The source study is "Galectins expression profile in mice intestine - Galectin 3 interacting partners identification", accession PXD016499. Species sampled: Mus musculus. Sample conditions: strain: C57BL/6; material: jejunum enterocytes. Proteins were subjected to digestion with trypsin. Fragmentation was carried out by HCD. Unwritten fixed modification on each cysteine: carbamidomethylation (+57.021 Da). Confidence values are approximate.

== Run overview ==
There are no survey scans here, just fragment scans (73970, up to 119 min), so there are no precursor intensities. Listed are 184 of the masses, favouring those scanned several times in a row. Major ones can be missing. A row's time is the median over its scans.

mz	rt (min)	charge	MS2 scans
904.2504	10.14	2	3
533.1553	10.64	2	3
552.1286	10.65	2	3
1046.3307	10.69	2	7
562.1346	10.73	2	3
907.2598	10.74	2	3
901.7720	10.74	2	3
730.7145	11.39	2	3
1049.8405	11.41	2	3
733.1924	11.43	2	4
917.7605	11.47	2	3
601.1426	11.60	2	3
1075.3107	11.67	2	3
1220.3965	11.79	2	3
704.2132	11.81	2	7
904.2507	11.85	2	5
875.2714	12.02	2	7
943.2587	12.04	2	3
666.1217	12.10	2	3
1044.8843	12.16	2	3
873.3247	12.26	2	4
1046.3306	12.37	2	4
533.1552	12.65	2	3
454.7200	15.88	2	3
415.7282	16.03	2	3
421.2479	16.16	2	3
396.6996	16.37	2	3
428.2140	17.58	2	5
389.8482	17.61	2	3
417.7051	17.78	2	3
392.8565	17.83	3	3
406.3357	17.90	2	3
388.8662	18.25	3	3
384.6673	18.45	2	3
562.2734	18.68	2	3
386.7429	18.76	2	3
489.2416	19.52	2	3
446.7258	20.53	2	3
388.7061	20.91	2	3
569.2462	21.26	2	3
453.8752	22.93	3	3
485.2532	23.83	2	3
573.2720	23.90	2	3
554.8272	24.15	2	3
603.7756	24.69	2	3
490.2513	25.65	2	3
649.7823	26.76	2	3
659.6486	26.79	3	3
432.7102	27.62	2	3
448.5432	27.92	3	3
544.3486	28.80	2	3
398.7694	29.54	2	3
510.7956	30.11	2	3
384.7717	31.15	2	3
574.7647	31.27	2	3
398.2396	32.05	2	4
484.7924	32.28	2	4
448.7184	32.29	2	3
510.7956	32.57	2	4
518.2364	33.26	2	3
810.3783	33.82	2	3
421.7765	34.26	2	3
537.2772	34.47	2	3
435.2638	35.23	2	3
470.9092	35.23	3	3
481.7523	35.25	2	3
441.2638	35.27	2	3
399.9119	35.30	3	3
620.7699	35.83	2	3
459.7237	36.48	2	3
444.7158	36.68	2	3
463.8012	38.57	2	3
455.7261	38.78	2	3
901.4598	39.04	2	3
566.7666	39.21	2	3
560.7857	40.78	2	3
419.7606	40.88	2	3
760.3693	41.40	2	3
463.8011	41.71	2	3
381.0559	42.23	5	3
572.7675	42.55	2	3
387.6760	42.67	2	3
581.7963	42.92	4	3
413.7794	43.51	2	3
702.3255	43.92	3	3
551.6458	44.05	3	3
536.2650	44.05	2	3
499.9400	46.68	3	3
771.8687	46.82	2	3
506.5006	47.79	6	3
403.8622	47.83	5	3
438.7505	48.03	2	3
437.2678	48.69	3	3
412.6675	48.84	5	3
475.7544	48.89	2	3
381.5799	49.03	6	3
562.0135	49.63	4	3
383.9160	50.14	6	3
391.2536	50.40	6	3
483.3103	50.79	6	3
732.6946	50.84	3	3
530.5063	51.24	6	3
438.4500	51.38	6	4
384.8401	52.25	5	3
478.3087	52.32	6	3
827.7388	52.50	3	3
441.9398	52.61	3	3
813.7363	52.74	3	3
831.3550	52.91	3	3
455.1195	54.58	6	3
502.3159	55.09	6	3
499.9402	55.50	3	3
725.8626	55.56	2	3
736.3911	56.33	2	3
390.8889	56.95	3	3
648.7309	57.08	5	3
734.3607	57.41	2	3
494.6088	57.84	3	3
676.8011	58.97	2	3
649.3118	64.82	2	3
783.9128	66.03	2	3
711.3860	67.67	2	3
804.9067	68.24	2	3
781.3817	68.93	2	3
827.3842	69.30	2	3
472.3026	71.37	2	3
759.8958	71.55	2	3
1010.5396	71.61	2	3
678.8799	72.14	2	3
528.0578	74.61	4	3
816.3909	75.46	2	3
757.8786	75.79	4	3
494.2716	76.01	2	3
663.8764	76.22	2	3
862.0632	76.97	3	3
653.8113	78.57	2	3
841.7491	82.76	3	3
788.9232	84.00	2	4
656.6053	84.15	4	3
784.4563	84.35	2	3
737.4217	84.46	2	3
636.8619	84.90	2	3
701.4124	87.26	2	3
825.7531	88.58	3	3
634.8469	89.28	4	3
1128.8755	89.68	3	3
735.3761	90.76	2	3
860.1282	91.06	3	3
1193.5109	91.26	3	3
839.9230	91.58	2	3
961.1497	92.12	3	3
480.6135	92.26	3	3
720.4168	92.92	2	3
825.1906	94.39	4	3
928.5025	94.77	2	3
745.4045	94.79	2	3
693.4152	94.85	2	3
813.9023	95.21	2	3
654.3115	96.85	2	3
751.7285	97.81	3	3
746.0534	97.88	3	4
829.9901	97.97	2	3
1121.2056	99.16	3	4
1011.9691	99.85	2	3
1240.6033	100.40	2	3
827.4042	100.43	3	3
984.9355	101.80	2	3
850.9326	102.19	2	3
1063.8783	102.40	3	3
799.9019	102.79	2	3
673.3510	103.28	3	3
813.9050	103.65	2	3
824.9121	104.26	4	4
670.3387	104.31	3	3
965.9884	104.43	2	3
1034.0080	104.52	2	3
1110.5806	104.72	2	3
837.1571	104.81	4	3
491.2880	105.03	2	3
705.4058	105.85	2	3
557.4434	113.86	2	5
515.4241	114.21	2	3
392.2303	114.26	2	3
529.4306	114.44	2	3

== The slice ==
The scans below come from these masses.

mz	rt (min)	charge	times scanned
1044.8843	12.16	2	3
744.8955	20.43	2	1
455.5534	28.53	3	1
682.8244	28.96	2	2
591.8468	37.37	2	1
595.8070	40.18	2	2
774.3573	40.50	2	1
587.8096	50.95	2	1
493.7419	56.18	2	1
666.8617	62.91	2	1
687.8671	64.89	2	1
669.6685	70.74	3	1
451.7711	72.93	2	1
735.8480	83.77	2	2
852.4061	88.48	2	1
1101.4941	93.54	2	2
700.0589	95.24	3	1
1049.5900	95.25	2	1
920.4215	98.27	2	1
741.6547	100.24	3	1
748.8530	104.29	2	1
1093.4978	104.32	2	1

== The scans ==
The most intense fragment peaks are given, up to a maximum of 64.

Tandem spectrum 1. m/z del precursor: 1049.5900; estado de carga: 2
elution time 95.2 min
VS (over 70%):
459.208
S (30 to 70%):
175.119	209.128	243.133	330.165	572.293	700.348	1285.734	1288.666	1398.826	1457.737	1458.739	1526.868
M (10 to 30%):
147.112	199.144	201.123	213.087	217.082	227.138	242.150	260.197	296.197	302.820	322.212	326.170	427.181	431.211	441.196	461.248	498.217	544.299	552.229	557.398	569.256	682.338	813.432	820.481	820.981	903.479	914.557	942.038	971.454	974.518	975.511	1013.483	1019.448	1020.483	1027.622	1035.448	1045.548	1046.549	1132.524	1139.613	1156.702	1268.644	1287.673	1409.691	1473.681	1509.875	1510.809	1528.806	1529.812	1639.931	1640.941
Ions assigned:
147.112: y1
260.197: y2
557.398: y5
914.557: y8
1156.702: y10
1285.734: y11
1398.826: y12
1526.868: y13
820.481: y14^2
217.082: b2
330.165: b3
459.208: b4
572.293: b5
700.348: b6
813.432: b7
441.196: b4-H2O
682.338: b6-H2O
431.211: a4
544.299: a5
820.981: y14^2 iso1
Rank 1: TDLEIQIEELNKDLALLK [0.99]

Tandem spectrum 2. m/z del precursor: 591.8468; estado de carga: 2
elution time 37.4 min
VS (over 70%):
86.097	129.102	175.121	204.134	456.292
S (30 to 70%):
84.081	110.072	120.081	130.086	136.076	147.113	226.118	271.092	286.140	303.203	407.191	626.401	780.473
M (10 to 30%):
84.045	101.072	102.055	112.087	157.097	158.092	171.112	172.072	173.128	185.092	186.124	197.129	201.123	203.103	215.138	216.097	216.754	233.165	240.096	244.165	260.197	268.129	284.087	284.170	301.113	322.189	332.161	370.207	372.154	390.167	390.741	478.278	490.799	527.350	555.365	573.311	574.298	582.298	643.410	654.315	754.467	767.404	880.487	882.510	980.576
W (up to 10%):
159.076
Ions assigned:
147.113: y1
204.134: y2
303.203: y3
643.410: y6
780.473: y7
390.741: y7^2
490.799: y9^2
203.103: b2
654.315: b6
767.404: b7
880.487: b8
129.102: y1-H2O
130.086: y1-NH3
186.124: y2-H2O
185.092: b2-H2O
286.140: b3-H2O
478.278: int HNII
84.081: immonium K-NH3
86.097: immonium L/I
110.072: immonium H
Rank 1: TTTVHNIIVGK [0.99]

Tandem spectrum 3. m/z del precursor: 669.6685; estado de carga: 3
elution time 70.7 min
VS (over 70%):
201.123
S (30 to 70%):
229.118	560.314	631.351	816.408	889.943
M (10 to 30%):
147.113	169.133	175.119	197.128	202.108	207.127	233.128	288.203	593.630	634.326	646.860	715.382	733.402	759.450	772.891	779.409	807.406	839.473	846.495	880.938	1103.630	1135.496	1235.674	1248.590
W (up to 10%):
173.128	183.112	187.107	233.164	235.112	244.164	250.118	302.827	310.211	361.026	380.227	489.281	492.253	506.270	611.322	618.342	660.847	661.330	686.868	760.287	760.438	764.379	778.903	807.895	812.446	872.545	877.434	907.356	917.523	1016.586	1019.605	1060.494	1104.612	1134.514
Ions assigned:
175.119: y1
288.203: y2
489.281: y4
560.314: y5
631.351: y6
759.450: y7
380.227: y7^2
1019.605: y9
1235.674: y11
618.342: y11^2
686.868: y12^2
715.382: y13^2
772.891: y14^2
816.408: y15^2
889.943: y16^2
593.630: y16^3
229.118: b2
764.379: y14-NH3^2
807.406: y15-H2O^2
807.895: y15-NH3^2
880.938: y16-H2O^2
201.123: a2
Rank 1: DLFSDGHSEFLKAASNLR [0.99]

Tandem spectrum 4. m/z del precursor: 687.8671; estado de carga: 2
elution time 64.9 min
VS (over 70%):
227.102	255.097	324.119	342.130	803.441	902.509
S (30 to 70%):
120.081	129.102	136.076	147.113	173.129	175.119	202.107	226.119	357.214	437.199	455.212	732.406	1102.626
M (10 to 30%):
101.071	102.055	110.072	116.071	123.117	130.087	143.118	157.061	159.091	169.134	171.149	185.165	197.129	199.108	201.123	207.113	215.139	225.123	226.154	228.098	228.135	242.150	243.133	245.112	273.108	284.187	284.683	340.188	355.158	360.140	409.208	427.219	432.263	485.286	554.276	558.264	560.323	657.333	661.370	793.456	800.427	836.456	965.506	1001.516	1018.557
Ions assigned:
147.113: y1
432.263: y3
560.323: y4
661.370: y5
732.406: y6
803.441: y7
902.509: y8
1102.626: y10
273.108: b2
360.140: b3
129.102: y1-H2O
130.087: y1-NH3
255.097: b2-H2O
342.130: b3-H2O
455.212: b4-H2O
554.276: b5-H2O
116.071: a1
245.112: a2
242.150: int VAA
101.071: immonium Q
102.055: immonium E
159.091: immonium W
Rank 1: [Acetyl]-TESIVAATQWVK [0.85]

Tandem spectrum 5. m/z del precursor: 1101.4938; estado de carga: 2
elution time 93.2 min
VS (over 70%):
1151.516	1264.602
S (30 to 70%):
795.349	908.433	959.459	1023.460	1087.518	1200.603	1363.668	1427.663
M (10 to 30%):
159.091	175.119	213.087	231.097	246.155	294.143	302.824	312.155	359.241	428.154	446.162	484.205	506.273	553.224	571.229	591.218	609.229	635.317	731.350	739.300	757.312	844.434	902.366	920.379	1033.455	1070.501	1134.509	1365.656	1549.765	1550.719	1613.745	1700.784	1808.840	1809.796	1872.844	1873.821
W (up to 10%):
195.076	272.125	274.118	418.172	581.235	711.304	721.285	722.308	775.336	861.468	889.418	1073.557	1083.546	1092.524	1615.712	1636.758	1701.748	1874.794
Ions assigned:
175.119: y1
246.155: y2
359.241: y3
506.273: y4
635.317: y5
795.349: y6
908.433: y7
1023.460: y8
1151.516: y9
1264.602: y10
1427.663: y11
1613.745: y12
1700.784: y13
1872.844: y15
231.097: b2
731.350: y6-CH4SO
844.434: y7-CH4SO
959.459: y8-CH4SO
1087.518: y9-CH4SO
1200.603: y10-CH4SO
1363.668: y11-CH4SO
213.087: b2-H2O
312.155: b3-H2O
484.205: b5-H2O
571.229: b6-H2O
757.312: b7-H2O
920.379: b8-H2O
1033.455: b9-H2O
272.125: int VN[Deamidated]G
274.118: int SW
159.091: immonium W
Rank 1: ETVN[Deamidated]GSWYIQDLCEM[Oxidation]LAR [0.98]

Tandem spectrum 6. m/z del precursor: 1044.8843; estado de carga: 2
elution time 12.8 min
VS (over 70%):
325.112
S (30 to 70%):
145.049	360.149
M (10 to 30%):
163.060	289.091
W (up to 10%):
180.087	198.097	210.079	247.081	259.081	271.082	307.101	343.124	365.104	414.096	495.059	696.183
Ions assigned: none
Rank 1: no peptide assigned

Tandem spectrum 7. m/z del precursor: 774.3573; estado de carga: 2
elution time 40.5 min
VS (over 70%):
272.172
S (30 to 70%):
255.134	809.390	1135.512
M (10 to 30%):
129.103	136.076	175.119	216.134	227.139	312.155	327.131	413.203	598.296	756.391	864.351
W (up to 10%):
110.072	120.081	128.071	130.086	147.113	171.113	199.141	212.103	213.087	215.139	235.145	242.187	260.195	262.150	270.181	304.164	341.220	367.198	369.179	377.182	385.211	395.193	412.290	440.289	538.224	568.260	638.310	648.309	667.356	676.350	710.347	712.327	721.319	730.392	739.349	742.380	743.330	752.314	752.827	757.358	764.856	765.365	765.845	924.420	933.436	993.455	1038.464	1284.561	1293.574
Ions assigned:
175.119: y1
272.172: y2
598.296: y5
809.390: y7
924.420: y8
1038.464: y9
1135.512: y10
568.260: y10^2
1293.574: y12
255.134: b2
312.155: b3
413.203: b4
395.193: b4-H2O
721.319: b7-H2O
227.139: a2
385.211: a4
765.845: prec-NH3^2
212.103: int PN
213.087: int DP
327.131: int PND
538.224: int PNDPN
Rank 1: [Delta:H(2)C(2)]-VEGTPNDPNPNDPR [0.85]

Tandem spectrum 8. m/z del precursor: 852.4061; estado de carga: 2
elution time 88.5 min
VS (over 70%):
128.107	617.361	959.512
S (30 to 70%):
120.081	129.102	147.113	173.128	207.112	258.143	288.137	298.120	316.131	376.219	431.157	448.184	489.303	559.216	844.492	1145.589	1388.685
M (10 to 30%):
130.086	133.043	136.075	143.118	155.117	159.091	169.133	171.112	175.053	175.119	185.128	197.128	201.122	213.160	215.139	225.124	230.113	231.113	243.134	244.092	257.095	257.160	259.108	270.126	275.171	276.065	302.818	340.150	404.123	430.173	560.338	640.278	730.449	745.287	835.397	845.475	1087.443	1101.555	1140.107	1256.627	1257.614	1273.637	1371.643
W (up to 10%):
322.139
Ions assigned:
147.113: y1
275.171: y2
376.219: y3
489.303: y4
560.338: y5
617.361: y6
730.449: y7
844.492: y8
959.512: y9
1145.589: y10
1273.637: y11
1388.685: y12
316.131: b2
431.157: b3
559.216: b4
745.287: b5
1087.443: b8
129.102: y1-H2O
130.086: y1-NH3
257.160: y2-H2O
258.143: y2-NH3
1256.627: y11-NH3
1371.643: y12-NH3
298.120: b2-H2O
128.107: a1
288.137: a2
143.118: int LG-CO
171.112: int LG
185.128: int AL
197.128: int LT-H2O
215.139: int LT
230.113: int TQ
244.092: int DQ
276.065: int CD
404.123: int CDQ
430.173: int DQW
133.043: immonium C(cam)
159.091: immonium W
Rank 1: [Acetyl]-ICDQWDNLGALTQK [0.85]

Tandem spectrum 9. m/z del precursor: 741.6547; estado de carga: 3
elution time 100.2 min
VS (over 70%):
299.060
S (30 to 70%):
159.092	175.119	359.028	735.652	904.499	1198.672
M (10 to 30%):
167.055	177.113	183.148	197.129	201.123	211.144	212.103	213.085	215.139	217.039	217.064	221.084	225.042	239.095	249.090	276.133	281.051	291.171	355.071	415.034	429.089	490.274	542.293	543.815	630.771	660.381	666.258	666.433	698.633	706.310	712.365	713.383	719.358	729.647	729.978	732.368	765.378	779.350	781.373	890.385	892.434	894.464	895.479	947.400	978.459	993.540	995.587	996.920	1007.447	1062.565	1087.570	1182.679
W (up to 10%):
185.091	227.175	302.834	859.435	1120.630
Ions assigned:
175.119: y1
490.274: y4
779.350: y6
892.434: y7
890.385: y14^2
947.400: y15^2
996.920: y16^2
698.633: y17^3
213.085: b2-H2O
735.652: prec-H2O^3
159.092: immonium W
Rank 1: ETVNGSWYIQDLCEMLAR + a calcium ion in place of two protons (+37.947 Da) (site open) [0.40]

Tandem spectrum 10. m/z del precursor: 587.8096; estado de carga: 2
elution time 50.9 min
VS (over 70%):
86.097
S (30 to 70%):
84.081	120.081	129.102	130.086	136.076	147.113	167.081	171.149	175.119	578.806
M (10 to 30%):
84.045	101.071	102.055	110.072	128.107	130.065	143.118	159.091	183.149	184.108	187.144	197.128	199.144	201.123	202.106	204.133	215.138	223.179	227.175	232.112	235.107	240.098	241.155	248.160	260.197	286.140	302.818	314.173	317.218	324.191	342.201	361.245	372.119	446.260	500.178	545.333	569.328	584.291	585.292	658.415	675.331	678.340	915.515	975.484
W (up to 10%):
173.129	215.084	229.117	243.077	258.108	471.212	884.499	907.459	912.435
Ions assigned:
147.113: y1
260.197: y2
317.218: y3
446.260: y4
545.333: y5
658.415: y6
915.515: y8
129.102: y1-H2O
130.086: y1-NH3
243.077: b2-NH3
372.119: b3-NH3
500.178: b4-NH3
101.071: a1
232.112: a2
578.806: prec-H2O^2
286.140: int VEG
324.191: int IVE-H2O
342.201: int IVE
84.045: immonium E-H2O
84.081: immonium K-NH3
86.097: immonium L/I
102.055: immonium E
Rank 1: QMEQIVEGIK [0.99]

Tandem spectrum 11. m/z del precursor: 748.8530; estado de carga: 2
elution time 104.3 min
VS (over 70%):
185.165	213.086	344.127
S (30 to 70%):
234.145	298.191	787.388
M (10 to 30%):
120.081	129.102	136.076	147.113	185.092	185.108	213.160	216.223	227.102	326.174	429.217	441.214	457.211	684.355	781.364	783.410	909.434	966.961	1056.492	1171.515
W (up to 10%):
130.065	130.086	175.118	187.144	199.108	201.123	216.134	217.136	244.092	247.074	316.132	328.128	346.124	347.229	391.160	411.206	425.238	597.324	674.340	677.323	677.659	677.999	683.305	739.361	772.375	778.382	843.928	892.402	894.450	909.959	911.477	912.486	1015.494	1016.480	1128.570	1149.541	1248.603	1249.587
Ions assigned:
175.118: y1
781.364: y6
909.434: y7
1056.492: y8
1171.515: y9
441.214: b3
892.402: y7-NH3
298.191: a2
120.081: immonium F
Rank 1: [Delta:H(2)C(2)]-LWDFQGFECIR [0.75]

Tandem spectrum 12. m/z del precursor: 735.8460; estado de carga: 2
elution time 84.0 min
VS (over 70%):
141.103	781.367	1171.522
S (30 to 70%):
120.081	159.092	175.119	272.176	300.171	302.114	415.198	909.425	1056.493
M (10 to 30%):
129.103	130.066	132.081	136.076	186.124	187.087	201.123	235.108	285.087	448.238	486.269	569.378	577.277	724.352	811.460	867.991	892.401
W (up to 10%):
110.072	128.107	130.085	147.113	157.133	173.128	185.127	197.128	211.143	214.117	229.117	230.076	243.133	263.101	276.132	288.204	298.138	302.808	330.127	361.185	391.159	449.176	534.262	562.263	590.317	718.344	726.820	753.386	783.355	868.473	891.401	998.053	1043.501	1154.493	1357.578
Ions assigned:
175.119: y1
288.204: y2
448.238: y3
577.277: y4
724.352: y5
781.367: y6
909.425: y7
1056.493: y8
1171.522: y9
300.171: b2
415.198: b3
562.263: b4
892.401: y7-NH3
1154.493: y9-NH3
272.176: a2
235.108: int DF-CO
263.101: int DF
276.132: int FQ
302.114: int WD
391.159: int DFQ
120.081: immonium F
159.092: immonium W
Rank 1: LWDFQGFECIR [0.99]

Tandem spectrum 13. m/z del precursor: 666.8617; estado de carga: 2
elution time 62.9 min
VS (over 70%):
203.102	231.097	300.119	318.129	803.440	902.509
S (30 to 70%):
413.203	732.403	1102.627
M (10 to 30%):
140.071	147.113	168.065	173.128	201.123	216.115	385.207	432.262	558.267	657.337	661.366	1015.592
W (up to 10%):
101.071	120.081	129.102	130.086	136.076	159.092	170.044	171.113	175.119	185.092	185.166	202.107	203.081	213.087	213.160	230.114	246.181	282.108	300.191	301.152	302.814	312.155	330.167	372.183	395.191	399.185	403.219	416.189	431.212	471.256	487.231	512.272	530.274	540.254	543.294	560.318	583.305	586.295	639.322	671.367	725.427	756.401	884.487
Against scan 4, this peptide measures about 42.01 Da lighter. Shared peaks include scan 4's y1, y3, y4, y5, y6, y7, y8 and y10. Shifted by that mass: that scan's b2 to 231.097, b3 to 318.129.
Ions assigned:
147.113: y1
246.181: y2
432.262: y3
560.318: y4
661.366: y5
732.403: y6
803.440: y7
902.509: y8
1015.592: y9
1102.627: y10
231.097: b2
318.129: b3
431.212: b4
129.102: y1-H2O
130.086: y1-NH3
543.294: y4-NH3
213.087: b2-H2O
300.119: b3-H2O
413.203: b4-H2O
512.272: b5-H2O
583.305: b6-H2O
203.102: a2
403.219: a4
171.113: int VA
173.128: int SI-CO
185.166: int IV-CO
201.123: int SI
213.160: int IV
230.114: int TQ
300.191: int SIV
301.152: int ATQ
312.155: int ESI-H2O
330.167: int ESI
416.189: int TQW
487.231: int ATQW
101.071: immonium Q
159.092: immonium W
Rank 1: TESIVAATQWVK [0.99]

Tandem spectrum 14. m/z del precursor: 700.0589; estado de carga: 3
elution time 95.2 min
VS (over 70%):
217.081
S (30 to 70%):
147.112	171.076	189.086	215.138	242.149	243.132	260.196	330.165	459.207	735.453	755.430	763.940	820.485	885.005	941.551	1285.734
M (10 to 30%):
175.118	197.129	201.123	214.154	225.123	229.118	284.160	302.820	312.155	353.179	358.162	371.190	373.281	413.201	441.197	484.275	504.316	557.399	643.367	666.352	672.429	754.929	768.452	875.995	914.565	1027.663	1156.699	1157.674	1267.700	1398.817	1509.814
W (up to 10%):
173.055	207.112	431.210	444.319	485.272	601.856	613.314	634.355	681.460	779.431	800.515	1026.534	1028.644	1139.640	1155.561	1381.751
Same neutral mass as scan 1, at another charge and at about the same time. Recurring here: that scan's y1, y2, y5, y8, y10, y11, y12 and y14^2.
Ions assigned:
147.112: y1
260.196: y2
373.281: y3
444.319: y4
557.399: y5
672.429: y6
800.515: y7
914.565: y8
1156.699: y10
1285.734: y11
643.367: y11^2
1398.817: y12
763.940: y13^2
820.485: y14^2
885.005: y15^2
941.551: y16^2
217.081: b2
330.165: b3
459.207: b4
754.929: y13-H2O^2
755.430: y13-NH3^2
875.995: y15-H2O^2
312.155: b3-H2O
441.197: b4-H2O
189.086: a2
431.210: a4
201.123: int DL-CO
214.154: int IQ-CO
215.138: int LE-CO
225.123: int LE-H2O
229.118: int DL
242.149: int IQ
243.132: int LE
353.179: int EIQ-H2O
358.162: int DLE
371.190: int EIQ
484.275: int LEIQ
485.272: int ELNK
Rank 1: TDLEIQIEELNKDLALLK [0.99]

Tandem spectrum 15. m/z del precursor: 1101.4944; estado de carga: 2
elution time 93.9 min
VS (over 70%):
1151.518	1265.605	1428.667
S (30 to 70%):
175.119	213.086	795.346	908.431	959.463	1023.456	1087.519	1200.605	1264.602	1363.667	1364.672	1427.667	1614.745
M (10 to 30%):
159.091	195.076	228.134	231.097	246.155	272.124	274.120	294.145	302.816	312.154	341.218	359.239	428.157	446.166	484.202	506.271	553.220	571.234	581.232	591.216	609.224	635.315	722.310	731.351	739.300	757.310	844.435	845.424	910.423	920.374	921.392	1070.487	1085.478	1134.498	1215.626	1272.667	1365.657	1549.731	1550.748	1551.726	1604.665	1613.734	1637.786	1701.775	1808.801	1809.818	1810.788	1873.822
Same precursor as scan 5. The peaks in common include that scan's y5, y6, y7, y8, y9, y10, y11 and y12.
Ions assigned:
175.119: y1
246.155: y2
359.239: y3
506.271: y4
635.315: y5
795.346: y6
908.431: y7
1023.456: y8
1151.518: y9
1264.602: y10
1427.667: y11
1613.734: y12
231.097: b2
731.351: y6-CH4SO
844.435: y7-CH4SO
959.463: y8-CH4SO
1087.519: y9-CH4SO
1134.498: y9-NH3
1200.605: y10-CH4SO
1363.667: y11-CH4SO
213.086: b2-H2O
312.154: b3-H2O
484.202: b5-H2O
571.234: b6-H2O
757.310: b7-H2O
920.374: b8-H2O
272.124: int VN[Deamidated]G
274.120: int SW
446.166: int N[Deamidated]GSW
159.091: immonium W
1265.605: y10 iso1
1364.672: y11-CH4SO iso1
1428.667: y11 iso1
Rank 1: ETVN[Deamidated]GSWYIQDLCEM[Oxidation]LAR [0.95]

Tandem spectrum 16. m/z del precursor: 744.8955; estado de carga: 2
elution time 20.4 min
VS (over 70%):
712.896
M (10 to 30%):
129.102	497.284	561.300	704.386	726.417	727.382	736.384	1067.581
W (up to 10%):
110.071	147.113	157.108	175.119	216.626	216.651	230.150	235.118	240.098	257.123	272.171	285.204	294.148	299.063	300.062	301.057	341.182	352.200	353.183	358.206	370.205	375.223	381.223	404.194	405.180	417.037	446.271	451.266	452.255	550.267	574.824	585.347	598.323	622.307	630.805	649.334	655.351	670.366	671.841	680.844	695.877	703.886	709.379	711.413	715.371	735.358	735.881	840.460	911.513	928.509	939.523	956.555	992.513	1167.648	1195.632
Ions assigned:
147.113: y1
294.148: y2
550.267: y4
649.334: y5
992.513: y8
285.204: b2
497.284: b4
598.323: b5
711.413: b6
840.460: b7
939.523: b8
1067.581: b9
1195.632: b10
671.841: b11^2
129.102: y1-H2O
230.150: y2-CH4SO
358.206: y3-CH4SO
404.194: y3-H2O
405.180: y3-NH3
928.509: y8-CH4SO
1167.648: a10
712.896: prec-CH4SO^2
735.881: prec-H2O^2
736.384: prec-NH3^2
341.182: int KPD
Rank 1: RKPDTIEVQQM[Oxidation]K [0.99]

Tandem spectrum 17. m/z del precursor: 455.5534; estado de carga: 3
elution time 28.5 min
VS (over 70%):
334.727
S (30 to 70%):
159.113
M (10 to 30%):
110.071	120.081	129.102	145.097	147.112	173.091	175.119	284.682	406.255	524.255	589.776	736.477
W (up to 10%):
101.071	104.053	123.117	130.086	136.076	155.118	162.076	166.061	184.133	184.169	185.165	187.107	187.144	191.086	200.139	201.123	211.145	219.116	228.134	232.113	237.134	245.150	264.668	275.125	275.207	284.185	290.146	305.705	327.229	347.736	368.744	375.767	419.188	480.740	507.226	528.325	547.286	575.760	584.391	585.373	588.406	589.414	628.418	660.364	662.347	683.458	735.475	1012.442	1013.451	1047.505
Ions assigned:
175.119: y1
290.146: y2
419.188: y3
547.286: y4
660.364: y5
480.740: y8^2
1047.505: y9
524.255: y9^2
589.776: y10^2
187.107: b2
159.113: a2
101.071: immonium Q
104.053: immonium M
Rank 1: SVMSGDQLKEDR [0.99]

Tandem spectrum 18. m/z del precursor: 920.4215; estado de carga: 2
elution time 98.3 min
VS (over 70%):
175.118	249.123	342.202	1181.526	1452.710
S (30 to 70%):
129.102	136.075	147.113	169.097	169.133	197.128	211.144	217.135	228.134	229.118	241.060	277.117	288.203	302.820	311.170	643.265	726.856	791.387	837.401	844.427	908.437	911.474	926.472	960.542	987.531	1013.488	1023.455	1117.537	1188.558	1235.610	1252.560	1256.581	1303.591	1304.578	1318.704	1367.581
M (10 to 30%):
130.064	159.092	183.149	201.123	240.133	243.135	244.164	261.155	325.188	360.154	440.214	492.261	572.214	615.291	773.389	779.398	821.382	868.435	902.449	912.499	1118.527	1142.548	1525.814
Ions assigned:
175.118: y1
492.261: y4
837.401: y7
908.437: y8
1023.455: y9
1181.526: y11
1252.560: y12
1367.581: y13
229.118: b2
342.202: b3
1188.558: y12-CH4SO
1303.591: y13-CH4SO
201.123: a2
Rank 1: LDLMDAGTDAMDVLM[Oxidation]GR [0.90] / LDLMDAGTDAM[Oxidation]DVLMGR [0.05]
Positional isomers that this scan does not fully resolve.

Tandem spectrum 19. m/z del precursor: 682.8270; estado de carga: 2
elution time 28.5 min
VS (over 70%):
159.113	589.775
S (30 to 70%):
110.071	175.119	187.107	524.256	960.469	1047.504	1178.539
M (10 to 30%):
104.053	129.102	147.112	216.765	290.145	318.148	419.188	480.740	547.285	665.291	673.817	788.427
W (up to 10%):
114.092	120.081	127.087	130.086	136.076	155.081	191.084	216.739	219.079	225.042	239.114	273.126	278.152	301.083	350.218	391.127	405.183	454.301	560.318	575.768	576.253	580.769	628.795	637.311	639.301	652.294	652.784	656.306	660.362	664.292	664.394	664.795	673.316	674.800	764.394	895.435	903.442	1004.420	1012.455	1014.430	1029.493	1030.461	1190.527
Same neutral mass as scan 17, in a different charge state and at about the same time. Shared peaks include that scan's y2, y3, y4, y5, y8^2, y9, y9^2 and y10^2.
Ions assigned:
175.119: y1
290.145: y2
419.188: y3
547.285: y4
660.362: y5
788.427: y6
903.442: y7
960.469: y8
480.740: y8^2
1047.504: y9
524.256: y9^2
1178.539: y10
589.775: y10^2
639.301: y11^2
187.107: b2
318.148: b3
405.183: b4
1190.527: b11
1029.493: y9-H2O
1030.461: y9-NH3
580.769: y10-H2O^2
159.113: a2
673.817: prec-H2O^2
191.084: int MS-CO
219.079: int MS
391.127: int MSGD
104.053: immonium M
Rank 1: SVMSGDQLKEDR [0.99]

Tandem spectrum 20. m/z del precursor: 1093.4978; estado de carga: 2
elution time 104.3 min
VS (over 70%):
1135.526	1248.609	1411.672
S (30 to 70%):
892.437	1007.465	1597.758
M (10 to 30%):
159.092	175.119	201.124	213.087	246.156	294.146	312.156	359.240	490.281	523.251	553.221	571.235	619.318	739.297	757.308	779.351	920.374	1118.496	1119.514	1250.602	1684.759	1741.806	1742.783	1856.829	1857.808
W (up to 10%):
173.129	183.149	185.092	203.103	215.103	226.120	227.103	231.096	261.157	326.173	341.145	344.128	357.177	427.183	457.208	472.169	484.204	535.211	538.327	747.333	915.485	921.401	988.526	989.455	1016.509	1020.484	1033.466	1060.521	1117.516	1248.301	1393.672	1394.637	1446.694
Relative to scan 5, the neutral mass is about 15.99 Da lighter. Shared peaks include that scan's b2, y1, y2 and y3. Shifted by that mass: scan 5's y4 to 490.281, y5 to 619.318, y6 to 779.351, y7 to 892.437, y8 to 1007.465.
Ions assigned:
175.119: y1
246.156: y2
359.240: y3
490.281: y4
619.318: y5
779.351: y6
892.437: y7
1007.465: y8
1135.526: y9
1248.609: y10
1411.672: y11
1597.758: y12
1741.806: y14
1856.829: y15
231.096: b2
989.455: y8-H2O
1117.516: y9-H2O
1118.496: y9-NH3
1393.672: y11-H2O
1394.637: y11-NH3
213.087: b2-H2O
312.156: b3-H2O
427.183: b4-H2O
484.204: b5-H2O
571.235: b6-H2O
757.308: b7-H2O
920.374: b8-H2O
1033.466: b9-H2O
203.103: a2
173.129: int TV-CO
201.124: int TV
215.103: int VN[Deamidated]
357.177: int IQD
159.092: immonium W
Rank 1: ETVN[Deamidated]GSWYIQDLCEMLAR [0.98]

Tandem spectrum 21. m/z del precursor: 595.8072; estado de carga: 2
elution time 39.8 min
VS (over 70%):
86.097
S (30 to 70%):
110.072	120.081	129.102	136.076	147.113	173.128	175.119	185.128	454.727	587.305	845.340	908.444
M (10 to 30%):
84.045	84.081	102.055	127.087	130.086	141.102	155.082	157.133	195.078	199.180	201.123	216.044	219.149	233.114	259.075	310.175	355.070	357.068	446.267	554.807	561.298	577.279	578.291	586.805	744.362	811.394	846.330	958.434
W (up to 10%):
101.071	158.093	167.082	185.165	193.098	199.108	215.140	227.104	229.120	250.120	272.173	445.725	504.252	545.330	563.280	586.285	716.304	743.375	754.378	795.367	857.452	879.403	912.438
Against scan 10, the neutral mass is about 16.00 Da heavier. Shared peaks include that scan's y1, y4 and y5.
Ions assigned:
147.113: y1
446.267: y4
545.330: y5
129.102: y1-H2O
130.086: y1-NH3
259.075: b2-NH3
101.071: a1
586.805: prec-H2O^2
587.305: prec-NH3^2
84.045: immonium E-H2O
84.081: immonium K-NH3
86.097: immonium L/I
102.055: immonium E
Rank 1: QM[Oxidation]EQIVEGIK [0.90]

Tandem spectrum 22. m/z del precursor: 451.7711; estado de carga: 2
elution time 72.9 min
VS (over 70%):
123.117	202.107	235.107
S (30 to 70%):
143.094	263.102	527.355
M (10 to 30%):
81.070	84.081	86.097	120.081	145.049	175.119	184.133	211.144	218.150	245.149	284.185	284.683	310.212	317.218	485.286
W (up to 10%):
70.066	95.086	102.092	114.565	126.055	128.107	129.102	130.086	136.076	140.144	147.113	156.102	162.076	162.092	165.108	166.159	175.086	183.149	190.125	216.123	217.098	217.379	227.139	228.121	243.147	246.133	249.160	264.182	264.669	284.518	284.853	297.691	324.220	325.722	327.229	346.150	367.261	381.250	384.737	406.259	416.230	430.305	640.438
Ions assigned:
147.113: y1
218.150: y2
317.218: y3
430.305: y4
527.355: y5
264.182: y5^2
640.438: y6
263.102: b2
129.102: y1-H2O
130.086: y1-NH3
235.107: a2
310.212: int PLV
381.250: int PLVA
70.066: immonium P
84.081: immonium K-NH3
86.097: immonium L/I
120.081: immonium F
Rank 1: DFLPLVAK [0.99]

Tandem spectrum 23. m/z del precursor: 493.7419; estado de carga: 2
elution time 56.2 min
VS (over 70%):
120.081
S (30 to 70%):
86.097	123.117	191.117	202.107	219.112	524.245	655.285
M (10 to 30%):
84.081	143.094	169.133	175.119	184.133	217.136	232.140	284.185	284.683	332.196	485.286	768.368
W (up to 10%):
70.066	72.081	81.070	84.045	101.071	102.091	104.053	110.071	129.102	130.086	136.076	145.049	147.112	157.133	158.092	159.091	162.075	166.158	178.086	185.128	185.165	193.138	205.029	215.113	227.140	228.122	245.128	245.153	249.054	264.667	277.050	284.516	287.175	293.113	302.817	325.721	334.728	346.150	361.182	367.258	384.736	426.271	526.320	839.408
Ions assigned:
175.119: y1
232.140: y2
361.182: y3
524.245: y4
655.285: y5
768.368: y6
839.408: y7
219.112: b2
332.196: b3
158.092: y1-NH3
215.113: y2-NH3
191.117: a2
157.133: int AL-CO
185.128: int AL
293.113: int YE
84.045: immonium E-H2O
86.097: immonium L/I
104.053: immonium M
120.081: immonium F
136.076: immonium Y
Rank 1: FALMYEGR [0.99]

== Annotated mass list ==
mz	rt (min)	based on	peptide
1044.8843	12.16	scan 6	no label
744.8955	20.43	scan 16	RKPDTIEVQQM[Oxidation]K
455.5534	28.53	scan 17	SVMSGDQLKEDR
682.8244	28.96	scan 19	SVMSGDQLKEDR
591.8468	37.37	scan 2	TTTVHNIIVGK
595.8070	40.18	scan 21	QM[Oxidation]EQIVEGIK
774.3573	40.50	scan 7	[Delta:H(2)C(2)]-VEGTPNDPNPNDPR
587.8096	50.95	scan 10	QMEQIVEGIK
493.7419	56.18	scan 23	FALMYEGR
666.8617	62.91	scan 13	TESIVAATQWVK
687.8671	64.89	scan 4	[Acetyl]-TESIVAATQWVK
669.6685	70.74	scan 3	DLFSDGHSEFLKAASNLR
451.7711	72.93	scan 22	DFLPLVAK
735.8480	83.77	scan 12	LWDFQGFECIR
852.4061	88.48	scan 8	[Acetyl]-ICDQWDNLGALTQK
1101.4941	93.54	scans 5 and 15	ETVN[Deamidated]GSWYIQDLCEM[Oxidation]LAR
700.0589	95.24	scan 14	TDLEIQIEELNKDLALLK
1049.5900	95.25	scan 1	TDLEIQIEELNKDLALLK
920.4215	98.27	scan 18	LDLMDAGTDAMDVLM[Oxidation]GR (site uncertain)
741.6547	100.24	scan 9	ETVNGSWYIQDLCEMLAR with a calcium ion in place of two protons (+37.947 Da); the site is not settled (only a guess)
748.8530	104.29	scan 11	[Delta:H(2)C(2)]-LWDFQGFECIR (uncertain)
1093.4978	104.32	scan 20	ETVN[Deamidated]GSWYIQDLCEMLAR